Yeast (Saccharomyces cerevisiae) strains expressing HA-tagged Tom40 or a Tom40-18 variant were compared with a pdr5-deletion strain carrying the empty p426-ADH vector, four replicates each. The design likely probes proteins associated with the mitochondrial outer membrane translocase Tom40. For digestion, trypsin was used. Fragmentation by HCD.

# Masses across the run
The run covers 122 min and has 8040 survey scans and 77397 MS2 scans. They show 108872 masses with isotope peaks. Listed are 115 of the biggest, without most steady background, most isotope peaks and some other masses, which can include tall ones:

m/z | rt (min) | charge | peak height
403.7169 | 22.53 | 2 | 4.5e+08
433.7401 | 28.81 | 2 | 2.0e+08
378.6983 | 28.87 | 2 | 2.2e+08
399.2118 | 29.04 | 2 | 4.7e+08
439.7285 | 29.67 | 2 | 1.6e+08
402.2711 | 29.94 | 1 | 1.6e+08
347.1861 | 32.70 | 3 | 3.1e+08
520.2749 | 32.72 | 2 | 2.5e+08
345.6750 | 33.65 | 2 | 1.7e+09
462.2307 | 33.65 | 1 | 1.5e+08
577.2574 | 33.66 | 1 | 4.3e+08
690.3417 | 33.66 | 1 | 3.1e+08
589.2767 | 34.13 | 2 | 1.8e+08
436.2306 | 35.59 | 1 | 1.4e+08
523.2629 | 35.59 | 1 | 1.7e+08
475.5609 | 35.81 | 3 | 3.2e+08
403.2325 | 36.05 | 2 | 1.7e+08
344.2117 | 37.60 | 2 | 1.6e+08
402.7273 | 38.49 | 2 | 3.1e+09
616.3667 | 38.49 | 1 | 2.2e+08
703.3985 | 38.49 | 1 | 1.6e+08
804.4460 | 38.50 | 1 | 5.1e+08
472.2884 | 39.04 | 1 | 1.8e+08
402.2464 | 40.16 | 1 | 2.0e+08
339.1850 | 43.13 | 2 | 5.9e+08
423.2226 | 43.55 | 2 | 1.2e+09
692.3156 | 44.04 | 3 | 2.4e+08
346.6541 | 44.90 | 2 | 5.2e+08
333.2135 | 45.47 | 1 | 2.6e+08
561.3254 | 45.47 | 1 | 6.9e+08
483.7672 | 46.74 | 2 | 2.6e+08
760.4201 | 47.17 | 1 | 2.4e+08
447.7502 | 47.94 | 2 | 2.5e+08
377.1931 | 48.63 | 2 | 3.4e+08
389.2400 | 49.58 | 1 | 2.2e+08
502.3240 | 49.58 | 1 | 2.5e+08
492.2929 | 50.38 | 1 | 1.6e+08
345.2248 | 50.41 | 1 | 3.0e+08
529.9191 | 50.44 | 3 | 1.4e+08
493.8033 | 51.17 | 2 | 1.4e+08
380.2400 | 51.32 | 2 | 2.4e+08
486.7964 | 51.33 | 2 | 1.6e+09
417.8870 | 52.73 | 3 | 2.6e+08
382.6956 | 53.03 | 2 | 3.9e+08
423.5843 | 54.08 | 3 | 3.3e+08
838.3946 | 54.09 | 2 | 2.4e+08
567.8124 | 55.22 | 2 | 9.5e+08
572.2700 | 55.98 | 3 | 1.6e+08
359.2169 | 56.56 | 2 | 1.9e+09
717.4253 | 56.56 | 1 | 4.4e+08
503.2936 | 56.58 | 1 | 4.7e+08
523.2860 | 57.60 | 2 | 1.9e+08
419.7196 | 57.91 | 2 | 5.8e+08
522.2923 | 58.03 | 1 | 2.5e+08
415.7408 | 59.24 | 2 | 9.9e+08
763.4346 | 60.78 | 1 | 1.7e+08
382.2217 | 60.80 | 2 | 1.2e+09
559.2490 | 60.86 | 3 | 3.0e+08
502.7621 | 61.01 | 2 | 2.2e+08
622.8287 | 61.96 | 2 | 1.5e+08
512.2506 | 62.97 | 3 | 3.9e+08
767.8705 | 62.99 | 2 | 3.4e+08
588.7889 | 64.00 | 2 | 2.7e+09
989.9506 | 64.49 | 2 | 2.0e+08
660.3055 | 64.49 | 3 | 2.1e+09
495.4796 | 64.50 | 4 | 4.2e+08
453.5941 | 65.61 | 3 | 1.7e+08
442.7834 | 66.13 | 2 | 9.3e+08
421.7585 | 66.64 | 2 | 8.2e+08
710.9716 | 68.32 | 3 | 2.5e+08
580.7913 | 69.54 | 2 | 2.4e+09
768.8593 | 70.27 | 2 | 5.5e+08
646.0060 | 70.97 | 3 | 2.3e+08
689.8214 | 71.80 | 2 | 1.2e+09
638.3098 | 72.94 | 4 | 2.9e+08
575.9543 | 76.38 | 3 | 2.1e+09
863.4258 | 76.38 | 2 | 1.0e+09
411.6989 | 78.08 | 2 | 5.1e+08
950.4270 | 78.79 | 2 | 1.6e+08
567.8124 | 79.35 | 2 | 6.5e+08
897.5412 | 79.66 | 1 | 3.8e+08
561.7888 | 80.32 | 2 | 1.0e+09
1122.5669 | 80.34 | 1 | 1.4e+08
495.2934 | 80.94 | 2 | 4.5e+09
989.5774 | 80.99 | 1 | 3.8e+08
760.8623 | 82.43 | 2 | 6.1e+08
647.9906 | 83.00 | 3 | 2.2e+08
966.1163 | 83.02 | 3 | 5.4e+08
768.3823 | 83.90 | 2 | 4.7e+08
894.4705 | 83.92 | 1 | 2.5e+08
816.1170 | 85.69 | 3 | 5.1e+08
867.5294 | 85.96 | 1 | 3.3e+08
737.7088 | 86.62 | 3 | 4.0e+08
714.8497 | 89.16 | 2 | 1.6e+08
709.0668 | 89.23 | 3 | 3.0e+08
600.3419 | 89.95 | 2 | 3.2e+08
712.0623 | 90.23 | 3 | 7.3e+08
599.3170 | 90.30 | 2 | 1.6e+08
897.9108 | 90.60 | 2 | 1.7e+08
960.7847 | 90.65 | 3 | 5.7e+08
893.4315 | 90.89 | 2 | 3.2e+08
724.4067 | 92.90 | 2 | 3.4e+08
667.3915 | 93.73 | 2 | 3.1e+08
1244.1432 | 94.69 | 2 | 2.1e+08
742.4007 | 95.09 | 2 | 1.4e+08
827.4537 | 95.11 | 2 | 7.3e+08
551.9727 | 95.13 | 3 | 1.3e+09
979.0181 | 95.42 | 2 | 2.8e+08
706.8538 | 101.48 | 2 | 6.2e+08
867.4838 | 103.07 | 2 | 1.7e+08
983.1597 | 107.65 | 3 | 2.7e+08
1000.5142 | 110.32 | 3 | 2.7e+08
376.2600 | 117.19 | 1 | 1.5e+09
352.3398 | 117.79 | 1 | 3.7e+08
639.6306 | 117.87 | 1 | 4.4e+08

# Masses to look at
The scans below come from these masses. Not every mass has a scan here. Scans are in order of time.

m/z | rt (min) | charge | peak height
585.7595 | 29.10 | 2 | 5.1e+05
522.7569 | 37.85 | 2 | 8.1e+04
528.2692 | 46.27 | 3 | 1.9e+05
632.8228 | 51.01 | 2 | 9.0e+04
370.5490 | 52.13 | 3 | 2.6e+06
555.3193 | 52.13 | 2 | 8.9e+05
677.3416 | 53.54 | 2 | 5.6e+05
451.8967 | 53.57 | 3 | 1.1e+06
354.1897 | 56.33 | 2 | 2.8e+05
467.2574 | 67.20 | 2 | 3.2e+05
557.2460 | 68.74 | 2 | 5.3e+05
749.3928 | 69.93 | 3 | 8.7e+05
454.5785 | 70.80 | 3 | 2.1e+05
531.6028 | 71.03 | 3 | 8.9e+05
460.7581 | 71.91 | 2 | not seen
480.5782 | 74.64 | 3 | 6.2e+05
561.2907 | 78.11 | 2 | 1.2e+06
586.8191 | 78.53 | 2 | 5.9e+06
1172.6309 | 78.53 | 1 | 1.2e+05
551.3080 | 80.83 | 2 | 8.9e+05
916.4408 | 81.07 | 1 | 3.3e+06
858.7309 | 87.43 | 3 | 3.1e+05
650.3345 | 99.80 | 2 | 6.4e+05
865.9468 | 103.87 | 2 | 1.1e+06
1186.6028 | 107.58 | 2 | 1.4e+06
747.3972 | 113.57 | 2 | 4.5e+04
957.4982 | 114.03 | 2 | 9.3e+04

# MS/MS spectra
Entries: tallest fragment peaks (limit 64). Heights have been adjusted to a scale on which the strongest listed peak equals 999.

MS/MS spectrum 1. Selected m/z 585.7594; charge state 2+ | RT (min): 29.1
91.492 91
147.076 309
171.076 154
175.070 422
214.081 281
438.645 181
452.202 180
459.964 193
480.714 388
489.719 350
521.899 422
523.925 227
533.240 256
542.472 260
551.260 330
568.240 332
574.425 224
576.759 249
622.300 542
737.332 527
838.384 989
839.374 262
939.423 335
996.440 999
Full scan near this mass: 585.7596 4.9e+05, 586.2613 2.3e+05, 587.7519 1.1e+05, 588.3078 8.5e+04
Assigned peaks:
551.260 → y5
622.300 → y6 +A
737.332 → y7 +D
838.384 → y8 +T
939.423 → y9 +T
996.440 → y10 +G
175.070 → b2 +SS
489.719 → y10-H2O 2+
533.240 → y11-H2O 2+
214.081 → b3-H2O
147.076 → a2
576.759 → precursor-H2O 2+
Top hit: SSGTTDASTSEK
Assignment confidence: 99%

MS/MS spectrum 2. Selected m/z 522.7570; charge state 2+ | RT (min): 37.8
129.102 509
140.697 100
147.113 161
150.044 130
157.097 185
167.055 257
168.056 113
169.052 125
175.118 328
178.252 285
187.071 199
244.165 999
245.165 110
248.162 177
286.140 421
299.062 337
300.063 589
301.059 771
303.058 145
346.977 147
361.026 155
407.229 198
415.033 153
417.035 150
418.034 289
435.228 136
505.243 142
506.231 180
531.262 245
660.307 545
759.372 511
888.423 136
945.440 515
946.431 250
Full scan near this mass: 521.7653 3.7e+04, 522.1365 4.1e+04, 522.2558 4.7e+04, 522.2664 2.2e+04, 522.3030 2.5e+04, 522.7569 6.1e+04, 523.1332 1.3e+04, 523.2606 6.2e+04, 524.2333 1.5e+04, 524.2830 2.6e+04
Assigned peaks:
175.118 → y1 +R
531.262 → y4 +QNN
660.307 → y5 +E
759.372 → y6 +V
888.423 → y7 +E
945.440 → y8 +G
157.097 → b2 +VG
286.140 → b3 +E
129.102 → a2
Top hit: VGEVEQNNR
Assignment confidence: 99%

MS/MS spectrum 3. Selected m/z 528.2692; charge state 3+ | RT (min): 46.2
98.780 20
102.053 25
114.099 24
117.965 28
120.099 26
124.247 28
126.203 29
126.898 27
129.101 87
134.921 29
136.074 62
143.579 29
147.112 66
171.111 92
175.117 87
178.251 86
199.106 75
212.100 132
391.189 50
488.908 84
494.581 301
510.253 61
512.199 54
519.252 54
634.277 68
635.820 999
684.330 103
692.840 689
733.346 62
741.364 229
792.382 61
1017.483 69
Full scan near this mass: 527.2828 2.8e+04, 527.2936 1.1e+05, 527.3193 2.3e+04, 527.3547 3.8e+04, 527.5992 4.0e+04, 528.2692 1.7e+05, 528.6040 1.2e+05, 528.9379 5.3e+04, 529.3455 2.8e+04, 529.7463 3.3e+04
Assigned peaks:
175.117 → y1 +R
391.189 → y3 +SE
792.382 → y7
1017.483 → y9 +PQ
635.820 → y11 2+ +PR
692.840 → y12 2+ +N
741.364 → y13 2+ +P
494.581 → y13 3+
199.106 → b2 +TP
143.579 → y2-H2O 2+
684.330 → y12-NH3 2+
171.111 → a2
212.100 → internal-PN
102.053 → imm(E)
Top hit: TPNPRPQSSNISER
Assignment confidence: 99%

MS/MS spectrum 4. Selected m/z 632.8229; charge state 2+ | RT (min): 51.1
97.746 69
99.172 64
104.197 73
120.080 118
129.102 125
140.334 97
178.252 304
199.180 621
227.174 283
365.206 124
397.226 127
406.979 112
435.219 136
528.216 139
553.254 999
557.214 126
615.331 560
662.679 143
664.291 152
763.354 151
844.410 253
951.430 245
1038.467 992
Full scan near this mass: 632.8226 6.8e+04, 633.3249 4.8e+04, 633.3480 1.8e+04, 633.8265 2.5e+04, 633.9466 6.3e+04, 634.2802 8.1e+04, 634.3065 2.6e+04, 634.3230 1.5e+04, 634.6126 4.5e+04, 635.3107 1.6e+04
Assigned peaks:
435.219 → y5
664.291 → y7 +ND
763.354 → y8 +V
951.430 → y10 +ST
1038.467 → y11 +S
227.174 → b2 +IL
129.102 → y1-H2O
199.180 → a2
Top hit: ILSSTVNDGSSGK
Assignment confidence: 90%

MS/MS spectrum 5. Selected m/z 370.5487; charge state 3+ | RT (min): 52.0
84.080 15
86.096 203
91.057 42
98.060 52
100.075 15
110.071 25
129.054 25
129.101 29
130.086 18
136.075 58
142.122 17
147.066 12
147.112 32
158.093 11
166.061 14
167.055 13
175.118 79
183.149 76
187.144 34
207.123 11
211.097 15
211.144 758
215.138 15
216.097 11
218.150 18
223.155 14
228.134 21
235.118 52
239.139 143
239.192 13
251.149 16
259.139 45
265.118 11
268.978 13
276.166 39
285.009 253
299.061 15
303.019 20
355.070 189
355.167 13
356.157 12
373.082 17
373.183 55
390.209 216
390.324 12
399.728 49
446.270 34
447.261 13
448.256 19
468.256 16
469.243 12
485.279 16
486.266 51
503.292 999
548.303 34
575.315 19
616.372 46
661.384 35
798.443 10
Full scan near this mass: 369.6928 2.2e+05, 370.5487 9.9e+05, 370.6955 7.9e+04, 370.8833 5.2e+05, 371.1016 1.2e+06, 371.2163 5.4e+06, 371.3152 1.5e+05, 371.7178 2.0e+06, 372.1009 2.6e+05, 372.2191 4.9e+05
Assigned peaks:
147.112 → y1 +K
218.150 → y2 +A
447.261 → y5 +ASA
548.303 → y6 +T
661.384 → y7 +L
798.443 → y8 +H
399.728 → y8 2+
448.256 → y9 2+ +P
215.138 → b2 +IT
129.101 → y1-H2O
130.086 → y1-NH3
187.144 → a2
84.080 → imm(K-NH3)
86.096 → imm(L/I)
110.071 → imm(H)
Top hit: ITPHLTASAAK
Assignment confidence: 90%

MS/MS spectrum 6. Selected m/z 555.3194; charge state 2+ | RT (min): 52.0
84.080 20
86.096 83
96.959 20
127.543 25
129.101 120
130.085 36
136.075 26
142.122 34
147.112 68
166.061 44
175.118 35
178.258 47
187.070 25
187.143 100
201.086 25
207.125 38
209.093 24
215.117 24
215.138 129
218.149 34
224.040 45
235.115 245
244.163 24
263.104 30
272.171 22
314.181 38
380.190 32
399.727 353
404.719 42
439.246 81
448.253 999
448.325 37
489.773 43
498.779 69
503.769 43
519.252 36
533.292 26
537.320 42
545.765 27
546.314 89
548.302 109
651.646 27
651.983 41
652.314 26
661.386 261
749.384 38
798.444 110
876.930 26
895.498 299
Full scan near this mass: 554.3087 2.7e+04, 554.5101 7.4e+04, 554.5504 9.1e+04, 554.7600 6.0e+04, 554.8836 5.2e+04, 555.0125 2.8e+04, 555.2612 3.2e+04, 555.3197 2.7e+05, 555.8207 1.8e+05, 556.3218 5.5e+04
Same neutral mass as scan 5, in a different charge state and at about the same time. Shared peaks include that scan's b2, y1, y2, y6, y7, y8, y8 2+ and y9 2+.
Assigned peaks:
147.112 → y1 +K
218.149 → y2 +A
548.302 → y6
661.386 → y7 +L
798.444 → y8 +H
399.727 → y8 2+
895.498 → y9 +P
448.253 → y9 2+
498.779 → y10 2+ +T
215.138 → b2 +IT
129.101 → y1-H2O
130.085 → y1-NH3
439.246 → y9-H2O 2+
489.773 → y10-H2O 2+
187.143 → a2
546.314 → precursor-H2O 2+
84.080 → imm(K-NH3)
86.096 → imm(L/I)
Top hit: ITPHLTASAAK
Assignment confidence: 99%

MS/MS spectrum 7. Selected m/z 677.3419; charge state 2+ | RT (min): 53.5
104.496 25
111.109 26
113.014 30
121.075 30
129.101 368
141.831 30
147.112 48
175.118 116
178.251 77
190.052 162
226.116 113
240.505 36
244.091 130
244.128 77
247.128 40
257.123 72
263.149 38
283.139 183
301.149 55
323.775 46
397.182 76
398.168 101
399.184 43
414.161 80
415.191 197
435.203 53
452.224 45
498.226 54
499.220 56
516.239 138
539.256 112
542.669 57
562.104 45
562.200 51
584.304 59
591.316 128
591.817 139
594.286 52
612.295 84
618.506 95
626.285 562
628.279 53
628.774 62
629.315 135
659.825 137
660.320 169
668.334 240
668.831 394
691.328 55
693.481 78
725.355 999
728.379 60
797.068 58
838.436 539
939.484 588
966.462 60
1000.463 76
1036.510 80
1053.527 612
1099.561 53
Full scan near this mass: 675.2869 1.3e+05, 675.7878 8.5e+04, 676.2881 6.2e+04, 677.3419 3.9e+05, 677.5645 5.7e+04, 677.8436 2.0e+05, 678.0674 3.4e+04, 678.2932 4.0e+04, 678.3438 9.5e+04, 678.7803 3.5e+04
Assigned peaks:
175.118 → y1 +R
452.224 → y3 +YN
539.256 → y4 +S
626.285 → y5 +S
725.355 → y6 +V
838.436 → y7 +I
939.484 → y8 +T
1053.527 → y9 +N
591.316 → y10 2+ +K
301.149 → b3 +GDK
415.191 → b4 +N
516.239 → b5 +T
629.315 → b6 +I
1036.510 → y9-NH3
283.139 → b3-H2O
397.182 → b4-H2O
398.168 → b4-NH3
498.226 → b5-H2O
612.295 → b6-NH3
668.334 → precursor-H2O 2+
668.831 → precursor-NH3 2+
244.128 → internal-DK
591.817 → y10 2+ M+1
Top hit: GDKNTIVSSYNR
Assignment confidence: 99%

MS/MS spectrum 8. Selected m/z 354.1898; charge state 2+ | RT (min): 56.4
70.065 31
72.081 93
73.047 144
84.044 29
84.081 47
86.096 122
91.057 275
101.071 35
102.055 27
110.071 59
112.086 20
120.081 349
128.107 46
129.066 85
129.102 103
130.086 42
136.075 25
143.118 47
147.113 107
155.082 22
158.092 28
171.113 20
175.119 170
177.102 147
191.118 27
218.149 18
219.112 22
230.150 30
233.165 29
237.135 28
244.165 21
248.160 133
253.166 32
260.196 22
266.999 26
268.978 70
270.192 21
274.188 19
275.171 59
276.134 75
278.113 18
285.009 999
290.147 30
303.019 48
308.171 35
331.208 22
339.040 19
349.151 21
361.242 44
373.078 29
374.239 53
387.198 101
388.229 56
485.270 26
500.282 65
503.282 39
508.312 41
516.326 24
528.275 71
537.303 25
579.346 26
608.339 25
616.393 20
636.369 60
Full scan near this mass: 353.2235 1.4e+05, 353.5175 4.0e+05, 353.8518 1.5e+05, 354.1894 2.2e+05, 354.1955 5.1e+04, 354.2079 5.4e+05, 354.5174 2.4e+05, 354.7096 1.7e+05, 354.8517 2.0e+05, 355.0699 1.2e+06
Assigned peaks:
147.113 → y1 +K
218.149 → y2 +A
275.171 → y3 +G
374.239 → y4 +V
503.282 → y5 +E
129.102 → y1-H2O
130.086 → y1-NH3
485.270 → y5-H2O
177.102 → a2
72.081 → imm(V)
84.044 → imm(E-H2O)
84.081 → imm(K-NH3)
102.055 → imm(E)
120.081 → imm(F)
Top hit: GFEVGAK
Assignment confidence: 98%

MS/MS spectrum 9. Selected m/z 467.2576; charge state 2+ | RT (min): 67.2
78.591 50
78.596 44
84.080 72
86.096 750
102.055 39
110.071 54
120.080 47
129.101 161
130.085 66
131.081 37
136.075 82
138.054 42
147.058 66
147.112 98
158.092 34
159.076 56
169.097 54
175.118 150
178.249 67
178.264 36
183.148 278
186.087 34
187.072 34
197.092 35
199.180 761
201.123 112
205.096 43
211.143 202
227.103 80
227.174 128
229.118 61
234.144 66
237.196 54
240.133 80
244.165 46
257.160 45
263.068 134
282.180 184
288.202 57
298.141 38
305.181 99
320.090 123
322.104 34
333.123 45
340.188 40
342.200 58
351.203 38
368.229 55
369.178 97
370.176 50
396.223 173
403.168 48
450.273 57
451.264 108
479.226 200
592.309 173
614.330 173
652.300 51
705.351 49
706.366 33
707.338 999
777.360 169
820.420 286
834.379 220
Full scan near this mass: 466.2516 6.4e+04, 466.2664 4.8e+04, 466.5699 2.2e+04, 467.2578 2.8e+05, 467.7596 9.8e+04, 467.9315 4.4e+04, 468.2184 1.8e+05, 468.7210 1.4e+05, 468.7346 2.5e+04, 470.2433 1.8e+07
Assigned peaks:
147.112 → y1 +K
234.144 → y2 +S
305.181 → y3 +A
479.226 → y4 +C[+71.0371]
592.309 → y5 +I
707.338 → y6 +D
820.420 → y7 +I
227.174 → b2 +II
342.200 → b3 +D
129.101 → y1-H2O
130.085 → y1-NH3
199.180 → a2
131.081 → internal-AS-CO
159.076 → internal-AS
201.123 → internal-ID-CO
229.118 → internal-ID
333.123 → internal-C[+71.0371]AS
84.080 → imm(K-NH3)
86.096 → imm(L/I)
Top hit: IIDIC[+71.0371]ASK
Assignment confidence: 90%

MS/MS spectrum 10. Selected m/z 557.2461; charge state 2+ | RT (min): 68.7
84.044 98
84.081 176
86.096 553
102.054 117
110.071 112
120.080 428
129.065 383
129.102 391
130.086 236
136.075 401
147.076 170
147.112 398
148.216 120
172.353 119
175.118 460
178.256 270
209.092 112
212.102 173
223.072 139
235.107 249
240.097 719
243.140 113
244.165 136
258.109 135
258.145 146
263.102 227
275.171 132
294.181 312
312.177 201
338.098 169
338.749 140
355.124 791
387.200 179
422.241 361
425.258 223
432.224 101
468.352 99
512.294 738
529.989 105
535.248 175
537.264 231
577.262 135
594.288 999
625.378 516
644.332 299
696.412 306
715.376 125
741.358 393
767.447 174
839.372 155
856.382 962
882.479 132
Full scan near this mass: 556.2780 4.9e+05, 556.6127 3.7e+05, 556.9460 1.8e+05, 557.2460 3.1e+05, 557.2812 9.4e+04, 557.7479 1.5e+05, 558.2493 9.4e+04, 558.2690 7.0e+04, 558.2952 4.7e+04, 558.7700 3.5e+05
Assigned peaks:
147.112 → y1 +K
275.171 → y2 +Q
422.241 → y3 +F
537.264 → y4 +N[Deamidated]
594.288 → y5 +G
741.358 → y6 +F
856.382 → y7 +D
258.109 → b2 +EQ
129.102 → y1-H2O
130.086 → y1-NH3
258.145 → y2-NH3
577.262 → y5-NH3
240.097 → b2-H2O
355.124 → b3-H2O
102.054 → a1
235.107 → internal-DF-CO
263.102 → internal-DF
84.044 → imm(E-H2O)
84.081 → imm(K-NH3)
120.080 → imm(F)
Top hit: EQDFGN[Deamidated]FQK
Assignment confidence: 98%

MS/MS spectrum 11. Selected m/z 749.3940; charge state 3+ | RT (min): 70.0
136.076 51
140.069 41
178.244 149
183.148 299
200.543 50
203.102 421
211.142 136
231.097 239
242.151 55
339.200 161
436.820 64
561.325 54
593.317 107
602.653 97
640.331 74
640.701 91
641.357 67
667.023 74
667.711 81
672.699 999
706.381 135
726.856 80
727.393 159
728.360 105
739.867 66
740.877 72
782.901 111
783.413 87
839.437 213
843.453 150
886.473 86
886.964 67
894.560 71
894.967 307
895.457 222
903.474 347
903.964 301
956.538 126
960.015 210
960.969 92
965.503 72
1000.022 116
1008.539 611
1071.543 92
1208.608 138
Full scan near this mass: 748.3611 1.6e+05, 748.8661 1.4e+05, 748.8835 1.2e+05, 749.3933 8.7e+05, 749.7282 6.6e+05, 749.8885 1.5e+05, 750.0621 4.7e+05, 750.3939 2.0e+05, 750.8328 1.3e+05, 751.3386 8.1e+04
Assigned peaks:
706.381 → y6
843.453 → y7 +H
956.538 → y8 +L
1071.543 → y9 +D
1208.608 → y10 +H
782.901 → y13 2+ +NNK
839.437 → y14 2+ +L
903.474 → y15 2+ +Q
960.015 → y16 2+ +I
1008.539 → y17 2+ +P
672.699 → y17 3+
231.097 → b2 +TE
894.967 → y15-NH3 2+
1000.022 → y17-NH3 2+
203.102 → a2
183.148 → internal-PI-CO
211.142 → internal-PI
242.151 → internal-IQ
339.200 → internal-PIQ
136.076 → imm(Y)
Top hit: TEPIQLNNKHDLHLRPGTY
Assignment confidence: 99%

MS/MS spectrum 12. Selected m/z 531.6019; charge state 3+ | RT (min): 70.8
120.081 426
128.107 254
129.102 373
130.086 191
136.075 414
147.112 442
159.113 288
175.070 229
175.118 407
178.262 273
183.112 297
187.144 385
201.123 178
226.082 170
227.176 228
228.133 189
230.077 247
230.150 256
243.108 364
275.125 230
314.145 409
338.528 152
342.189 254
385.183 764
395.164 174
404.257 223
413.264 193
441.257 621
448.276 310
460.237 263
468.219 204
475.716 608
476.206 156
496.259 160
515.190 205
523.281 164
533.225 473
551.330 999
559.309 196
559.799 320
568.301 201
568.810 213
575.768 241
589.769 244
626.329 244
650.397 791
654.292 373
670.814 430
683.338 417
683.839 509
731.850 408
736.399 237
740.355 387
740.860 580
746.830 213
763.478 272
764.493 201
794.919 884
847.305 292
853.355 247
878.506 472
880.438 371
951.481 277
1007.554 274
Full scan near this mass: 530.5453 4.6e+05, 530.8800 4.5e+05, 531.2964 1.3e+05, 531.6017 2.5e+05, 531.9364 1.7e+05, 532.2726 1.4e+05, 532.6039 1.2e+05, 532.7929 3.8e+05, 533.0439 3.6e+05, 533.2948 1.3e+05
Assigned peaks:
175.118 → y1 +R
404.257 → y3 +TK
551.330 → y4 +F
650.397 → y5 +V
763.478 → y6 +I
878.506 → y7 +D
1007.554 → y8 +E
568.301 → y9 2+ +Q
683.338 → y11 2+ +DD
740.355 → y12 2+ +N
228.133 → b2 +LN
559.309 → y9-H2O 2+
559.799 → y9-NH3 2+
731.850 → y12-NH3 2+
120.081 → imm(F)
683.839 → y11 2+ M+1
740.860 → y12 2+ M+1
Top hit: LNDDQEDIVFTKR
Assignment confidence: 99%

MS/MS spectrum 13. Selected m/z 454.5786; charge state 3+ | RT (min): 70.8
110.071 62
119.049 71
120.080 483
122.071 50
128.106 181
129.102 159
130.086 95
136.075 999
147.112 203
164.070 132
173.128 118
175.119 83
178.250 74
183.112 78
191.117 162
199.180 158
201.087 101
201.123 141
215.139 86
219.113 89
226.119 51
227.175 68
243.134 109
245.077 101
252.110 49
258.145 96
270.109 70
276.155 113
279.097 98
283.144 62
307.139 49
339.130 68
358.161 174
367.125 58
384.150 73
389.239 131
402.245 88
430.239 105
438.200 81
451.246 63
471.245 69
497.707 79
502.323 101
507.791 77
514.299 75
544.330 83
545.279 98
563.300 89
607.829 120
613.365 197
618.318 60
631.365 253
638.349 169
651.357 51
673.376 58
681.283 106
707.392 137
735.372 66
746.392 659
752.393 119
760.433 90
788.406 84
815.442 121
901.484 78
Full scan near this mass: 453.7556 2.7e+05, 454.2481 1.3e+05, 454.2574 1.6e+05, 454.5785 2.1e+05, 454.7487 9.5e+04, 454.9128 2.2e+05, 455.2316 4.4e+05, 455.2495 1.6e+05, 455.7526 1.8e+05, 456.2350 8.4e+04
Assigned peaks:
147.112 → y1 +K
545.279 → y4 +HNF
673.376 → y5 +K
788.406 → y6 +D
901.484 → y7 +L
451.246 → y7 2+
507.791 → y8 2+ +L
607.829 → y10 2+ +AE
219.113 → b2 +FA
129.102 → y1-H2O
130.086 → y1-NH3
563.300 → y9-H2O 2+
191.117 → a2
471.245 → internal-ELLD
110.071 → imm(H)
120.080 → imm(F)
Top hit: FAELLDKHNFK
Assignment confidence: 99%

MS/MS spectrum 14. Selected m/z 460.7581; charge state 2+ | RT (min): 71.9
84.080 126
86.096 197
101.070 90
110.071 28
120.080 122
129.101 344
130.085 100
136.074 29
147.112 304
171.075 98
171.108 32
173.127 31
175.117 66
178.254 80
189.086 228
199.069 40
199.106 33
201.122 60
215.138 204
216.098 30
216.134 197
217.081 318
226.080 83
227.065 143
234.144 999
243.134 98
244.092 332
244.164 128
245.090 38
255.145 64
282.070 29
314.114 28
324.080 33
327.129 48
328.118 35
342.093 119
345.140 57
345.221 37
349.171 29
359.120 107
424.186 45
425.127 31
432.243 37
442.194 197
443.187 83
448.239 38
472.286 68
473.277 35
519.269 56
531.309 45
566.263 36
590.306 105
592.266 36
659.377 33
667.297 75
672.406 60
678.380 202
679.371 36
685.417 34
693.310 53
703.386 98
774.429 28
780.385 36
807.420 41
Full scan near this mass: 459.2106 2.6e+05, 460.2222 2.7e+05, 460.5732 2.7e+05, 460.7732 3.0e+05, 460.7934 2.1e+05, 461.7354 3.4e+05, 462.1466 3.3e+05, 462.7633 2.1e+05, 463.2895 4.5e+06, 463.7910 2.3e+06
Assigned peaks:
147.112 → y1 +K
244.164 → y2 +P
432.243 → y4 +ST
531.309 → y5 +V
678.380 → y6 +F
807.420 → y7 +E
243.134 → b2 +LE
129.101 → y1-H2O
130.085 → y1-NH3
215.138 → a2
84.080 → imm(K-NH3)
86.096 → imm(L/I)
120.080 → imm(F)
Top hit: LEFVSTPK
Assignment confidence: 99%

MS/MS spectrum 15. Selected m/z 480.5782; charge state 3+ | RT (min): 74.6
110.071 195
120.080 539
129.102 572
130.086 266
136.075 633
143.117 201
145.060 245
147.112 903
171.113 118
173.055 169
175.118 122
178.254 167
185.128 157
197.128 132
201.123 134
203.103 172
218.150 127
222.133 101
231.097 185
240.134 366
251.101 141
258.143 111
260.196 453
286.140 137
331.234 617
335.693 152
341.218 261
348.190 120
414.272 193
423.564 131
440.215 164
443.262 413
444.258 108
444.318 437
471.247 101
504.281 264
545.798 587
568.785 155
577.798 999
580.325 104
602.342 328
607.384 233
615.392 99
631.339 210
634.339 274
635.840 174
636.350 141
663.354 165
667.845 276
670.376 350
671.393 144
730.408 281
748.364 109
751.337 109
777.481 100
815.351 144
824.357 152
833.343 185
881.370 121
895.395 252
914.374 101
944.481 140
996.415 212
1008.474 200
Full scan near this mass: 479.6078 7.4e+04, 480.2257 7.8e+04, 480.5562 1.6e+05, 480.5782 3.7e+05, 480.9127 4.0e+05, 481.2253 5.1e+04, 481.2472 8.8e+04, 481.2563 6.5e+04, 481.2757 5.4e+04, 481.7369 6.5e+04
Assigned peaks:
147.112 → y1 +K
260.196 → y2 +L
331.234 → y3 +A
444.318 → y4 +I
607.384 → y5 +Y
504.281 → y8 2+ +RED
577.798 → y9 2+ +M[Oxidation]
634.339 → y10 2+ +L
173.055 → b2 +DG
286.140 → b3 +L
833.343 → b7
996.415 → b8 +Y
129.102 → y1-H2O
130.086 → y1-NH3
545.798 → y9-CH4SO 2+
568.785 → y9-H2O 2+
602.342 → y10-CH4SO 2+
145.060 → a2
258.143 → a3
143.117 → internal-GL-CO
171.113 → internal-GL
185.128 → internal-IA
348.190 → internal-YIA
136.075 → imm(Y)
Top hit: DGLM[Oxidation]REDYIALK
Assignment confidence: 99%

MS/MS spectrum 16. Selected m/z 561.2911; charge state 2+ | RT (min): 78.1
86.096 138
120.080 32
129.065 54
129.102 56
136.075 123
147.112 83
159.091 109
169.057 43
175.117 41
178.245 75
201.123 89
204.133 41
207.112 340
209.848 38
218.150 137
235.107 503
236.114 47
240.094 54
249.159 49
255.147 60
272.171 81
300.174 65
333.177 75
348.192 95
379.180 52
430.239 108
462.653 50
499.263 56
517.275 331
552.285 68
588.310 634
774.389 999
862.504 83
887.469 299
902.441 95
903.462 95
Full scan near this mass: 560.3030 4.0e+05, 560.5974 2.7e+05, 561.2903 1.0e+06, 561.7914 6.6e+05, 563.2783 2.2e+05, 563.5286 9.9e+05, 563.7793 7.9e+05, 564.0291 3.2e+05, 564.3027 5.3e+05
Assigned peaks:
175.117 → y1 +R
272.171 → y2 +P
430.239 → y4 +GT
517.275 → y5 +S
588.310 → y6 +A
774.389 → y7 +W
887.469 → y8 +I
235.107 → b2 +AY
348.192 → b3 +I
255.147 → y2-NH3
499.263 → y5-H2O
379.180 → y7-NH3 2+
207.112 → a2
552.285 → precursor-H2O 2+
86.096 → imm(L/I)
136.075 → imm(Y)
159.091 → imm(W)
Top hit: AYIWASGTPR
Assignment confidence: 99%

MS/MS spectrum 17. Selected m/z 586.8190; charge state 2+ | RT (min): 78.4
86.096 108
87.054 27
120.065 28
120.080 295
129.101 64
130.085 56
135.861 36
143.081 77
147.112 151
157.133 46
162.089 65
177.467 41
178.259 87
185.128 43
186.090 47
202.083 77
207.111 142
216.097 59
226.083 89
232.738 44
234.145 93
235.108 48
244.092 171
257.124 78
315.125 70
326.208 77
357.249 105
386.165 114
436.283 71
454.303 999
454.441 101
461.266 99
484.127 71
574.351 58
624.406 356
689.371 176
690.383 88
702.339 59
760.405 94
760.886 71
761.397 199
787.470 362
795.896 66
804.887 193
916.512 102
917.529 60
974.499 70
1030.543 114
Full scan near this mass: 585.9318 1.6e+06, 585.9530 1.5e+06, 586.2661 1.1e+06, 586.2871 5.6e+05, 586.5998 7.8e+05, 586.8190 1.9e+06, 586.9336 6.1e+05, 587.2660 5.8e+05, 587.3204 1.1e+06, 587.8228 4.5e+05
Assigned peaks:
147.112 → y1 +K
357.249 → y3 +PL
454.303 → y4 +P
624.406 → y6 +GL
787.470 → y7 +Y
916.512 → y8 +E
1030.543 → y9 +N
143.081 → b2 +AA
257.124 → b3 +N
386.165 → b4 +E
129.101 → y1-H2O
130.085 → y1-NH3
216.097 → internal-NE-CO
226.083 → internal-NE-H2O
244.092 → internal-NE
86.096 → imm(L/I)
87.054 → imm(N)
Top hit: AANEYGLPPLK
Assignment confidence: 99%

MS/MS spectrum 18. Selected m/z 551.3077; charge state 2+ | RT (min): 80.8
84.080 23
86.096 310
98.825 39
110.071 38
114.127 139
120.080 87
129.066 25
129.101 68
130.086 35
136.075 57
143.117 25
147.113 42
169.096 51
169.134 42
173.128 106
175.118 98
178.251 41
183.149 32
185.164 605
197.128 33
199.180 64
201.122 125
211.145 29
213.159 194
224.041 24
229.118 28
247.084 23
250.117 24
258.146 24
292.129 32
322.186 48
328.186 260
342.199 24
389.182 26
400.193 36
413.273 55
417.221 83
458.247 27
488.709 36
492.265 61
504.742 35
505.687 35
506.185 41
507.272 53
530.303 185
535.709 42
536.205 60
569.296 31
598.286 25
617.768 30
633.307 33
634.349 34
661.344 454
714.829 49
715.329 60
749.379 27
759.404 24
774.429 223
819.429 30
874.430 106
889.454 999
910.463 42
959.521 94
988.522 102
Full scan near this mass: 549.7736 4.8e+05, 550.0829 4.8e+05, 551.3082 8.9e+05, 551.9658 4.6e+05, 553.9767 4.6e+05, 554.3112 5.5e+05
Assigned peaks:
175.118 → y1 +R
417.221 → y3 +NQ
530.303 → y4 +I
661.344 → y5 +M
774.429 → y6 +I
889.454 → y7 +D
988.522 → y8 +V
213.159 → b2 +LV
328.186 → b3 +D
400.193 → y3-NH3
910.463 → b8-NH3
185.164 → a2
201.122 → internal-DI-CO
229.118 → internal-DI
86.096 → imm(L/I)
Top hit: LVDIMINQR
Assignment confidence: 99%

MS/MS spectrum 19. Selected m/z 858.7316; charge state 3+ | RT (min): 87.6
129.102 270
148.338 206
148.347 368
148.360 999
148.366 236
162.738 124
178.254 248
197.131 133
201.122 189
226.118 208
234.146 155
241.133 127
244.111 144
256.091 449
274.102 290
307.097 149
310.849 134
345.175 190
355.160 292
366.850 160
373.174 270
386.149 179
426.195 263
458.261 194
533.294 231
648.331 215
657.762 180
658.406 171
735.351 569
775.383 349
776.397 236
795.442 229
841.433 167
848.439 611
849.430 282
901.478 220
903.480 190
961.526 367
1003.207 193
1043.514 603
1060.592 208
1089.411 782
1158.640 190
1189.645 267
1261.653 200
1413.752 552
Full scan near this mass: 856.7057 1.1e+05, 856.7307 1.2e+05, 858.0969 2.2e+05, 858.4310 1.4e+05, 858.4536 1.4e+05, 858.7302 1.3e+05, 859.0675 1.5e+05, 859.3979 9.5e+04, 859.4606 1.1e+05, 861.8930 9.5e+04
Assigned peaks:
533.294 → y5
648.331 → y6 +D
735.351 → y7 +S
848.439 → y8 +I
961.526 → y9 +L
1060.592 → y10 +V
1189.645 → y11 +E
1089.411 → b9
657.762 → b12 2+ +PGA
129.102 → y1-H2O
226.118 → internal-PGA
256.091 → internal-SEG-H2O
274.102 → internal-SEG
Top hit: ERDDEDSNQPGAAEVLISDSEGLK
Assignment confidence: 90%

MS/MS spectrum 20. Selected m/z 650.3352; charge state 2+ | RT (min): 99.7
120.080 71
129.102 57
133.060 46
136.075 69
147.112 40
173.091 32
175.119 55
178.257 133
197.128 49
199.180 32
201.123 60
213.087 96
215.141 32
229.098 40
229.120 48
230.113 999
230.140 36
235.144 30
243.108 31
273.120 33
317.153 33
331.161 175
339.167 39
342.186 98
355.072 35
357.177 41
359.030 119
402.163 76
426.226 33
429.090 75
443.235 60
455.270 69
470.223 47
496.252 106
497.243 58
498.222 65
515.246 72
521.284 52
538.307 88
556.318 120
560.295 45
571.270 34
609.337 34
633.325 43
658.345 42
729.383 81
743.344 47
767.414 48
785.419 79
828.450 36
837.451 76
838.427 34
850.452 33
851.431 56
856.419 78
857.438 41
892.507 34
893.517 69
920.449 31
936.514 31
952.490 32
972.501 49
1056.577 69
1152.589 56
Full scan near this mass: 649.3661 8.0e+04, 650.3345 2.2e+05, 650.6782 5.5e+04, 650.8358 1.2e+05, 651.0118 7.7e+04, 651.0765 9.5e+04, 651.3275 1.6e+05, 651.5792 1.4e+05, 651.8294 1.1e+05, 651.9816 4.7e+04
Assigned peaks:
133.060 → y1 +N
230.113 → y2 +P
331.161 → y3 +T
785.419 → y7
273.120 → b3 +TGN
402.163 → b4 +E
515.246 → b5 +L
743.344 → b7 +PM
856.419 → b8 +I
213.087 → y2-NH3
767.414 → y7-H2O
497.243 → b5-H2O
498.222 → b5-NH3
952.490 → b9-NH3
197.128 → internal-LT-H2O
215.141 → internal-LT
339.167 → internal-NEL-H2O
342.186 → internal-LPM
357.177 → internal-NEL
455.270 → internal-LPMI
556.318 → internal-PMILT
Top hit: TGNELPMILTPN
Assignment confidence: 99%

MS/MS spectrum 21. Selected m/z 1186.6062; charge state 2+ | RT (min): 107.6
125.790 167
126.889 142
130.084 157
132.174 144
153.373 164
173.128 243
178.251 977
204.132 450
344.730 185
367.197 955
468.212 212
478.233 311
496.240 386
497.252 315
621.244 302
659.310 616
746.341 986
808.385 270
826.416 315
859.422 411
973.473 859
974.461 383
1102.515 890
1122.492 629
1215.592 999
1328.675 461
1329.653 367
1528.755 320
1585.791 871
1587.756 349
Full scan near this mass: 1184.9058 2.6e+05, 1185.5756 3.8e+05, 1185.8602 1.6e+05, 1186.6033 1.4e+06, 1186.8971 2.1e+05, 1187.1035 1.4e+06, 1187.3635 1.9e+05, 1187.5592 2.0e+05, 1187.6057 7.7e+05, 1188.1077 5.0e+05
Assigned peaks:
204.132 → y2 +GK
367.197 → y3 +Y
496.240 → y4 +E
659.310 → y5 +Y
746.341 → y6 +S
859.422 → y7 +L
973.473 → y8 +N
1102.515 → y9 +E
1215.592 → y10 +L
1328.675 → y11 +L
1585.791 → y14 +GSL
130.084 → y1-NH3
478.233 → y4-H2O
826.416 → b11-H2O
173.128 → a2
Top hit: SLGGGTGSGLGSLLLENLSYEYGK
Assignment confidence: 90%

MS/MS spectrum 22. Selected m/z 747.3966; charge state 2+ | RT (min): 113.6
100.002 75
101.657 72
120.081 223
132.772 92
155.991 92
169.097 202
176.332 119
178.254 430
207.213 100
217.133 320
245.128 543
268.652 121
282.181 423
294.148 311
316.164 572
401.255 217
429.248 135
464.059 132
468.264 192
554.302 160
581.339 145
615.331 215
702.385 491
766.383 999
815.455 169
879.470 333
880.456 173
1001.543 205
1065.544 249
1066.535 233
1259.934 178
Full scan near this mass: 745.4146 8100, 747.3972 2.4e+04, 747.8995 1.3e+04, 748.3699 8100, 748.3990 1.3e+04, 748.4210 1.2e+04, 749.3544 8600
Assigned peaks:
294.148 → y2 +M[Oxidation]K
554.302 → y4 +LF
766.383 → y6 +PD
879.470 → y7 +I
1065.544 → y8 +W
245.128 → b2 +FP
316.164 → b3 +A
429.248 → b4 +L
615.331 → b5 +W
702.385 → y6-CH4SO
1001.543 → y8-CH4SO
217.133 → a2
401.255 → a4
169.097 → internal-PA
282.181 → internal-PAL
468.264 → internal-PALW
120.081 → imm(F)
Top hit: FPALWIPDLFM[Oxidation]K
Assignment confidence: 99%

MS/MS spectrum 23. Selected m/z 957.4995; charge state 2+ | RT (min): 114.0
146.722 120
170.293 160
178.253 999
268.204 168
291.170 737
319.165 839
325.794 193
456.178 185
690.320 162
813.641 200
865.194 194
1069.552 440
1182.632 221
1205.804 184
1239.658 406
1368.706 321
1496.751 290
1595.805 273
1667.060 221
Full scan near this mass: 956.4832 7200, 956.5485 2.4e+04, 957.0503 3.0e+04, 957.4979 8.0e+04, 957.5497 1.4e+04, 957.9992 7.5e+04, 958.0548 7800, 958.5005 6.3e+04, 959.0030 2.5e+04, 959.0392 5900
Assigned peaks:
1069.552 → y10
1182.632 → y11 +I
1368.706 → b12
Top hit: [-17.0265]-QIPPESPILVHC[+71.0371]SAGVGR
Assignment confidence: 25%

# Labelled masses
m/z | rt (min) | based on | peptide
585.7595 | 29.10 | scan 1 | SSGTTDASTSEK
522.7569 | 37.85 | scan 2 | VGEVEQNNR
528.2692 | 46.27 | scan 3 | TPNPRPQSSNISER
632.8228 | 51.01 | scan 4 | ILSSTVNDGSSGK
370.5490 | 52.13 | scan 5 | ITPHLTASAAK
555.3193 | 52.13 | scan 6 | ITPHLTASAAK
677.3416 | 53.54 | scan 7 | GDKNTIVSSYNR
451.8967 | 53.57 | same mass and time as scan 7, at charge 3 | GDKNTIVSSYNR
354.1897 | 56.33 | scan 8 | GFEVGAK
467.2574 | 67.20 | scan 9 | IIDIC[+71.0371]ASK
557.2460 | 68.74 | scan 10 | EQDFGN[Deamidated]FQK
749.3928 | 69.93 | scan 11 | TEPIQLNNKHDLHLRPGTY
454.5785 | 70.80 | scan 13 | FAELLDKHNFK
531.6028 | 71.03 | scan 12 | LNDDQEDIVFTKR
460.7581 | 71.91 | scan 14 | LEFVSTPK
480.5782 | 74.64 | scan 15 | DGLM[Oxidation]REDYIALK
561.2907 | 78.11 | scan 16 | AYIWASGTPR
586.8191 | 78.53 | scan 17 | AANEYGLPPLK
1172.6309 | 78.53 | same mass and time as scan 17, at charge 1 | AANEYGLPPLK
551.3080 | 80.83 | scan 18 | LVDIMINQR
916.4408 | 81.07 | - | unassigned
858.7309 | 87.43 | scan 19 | ERDDEDSNQPGAAEVLISDSEGLK
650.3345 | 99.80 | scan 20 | TGNELPMILTPN
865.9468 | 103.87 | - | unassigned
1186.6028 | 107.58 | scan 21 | SLGGGTGSGLGSLLLENLSYEYGK
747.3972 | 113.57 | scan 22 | FPALWIPDLFM[Oxidation]K
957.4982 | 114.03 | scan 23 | [-17.0265]-QIPPESPILVHC[+71.0371]SAGVGR (only a guess)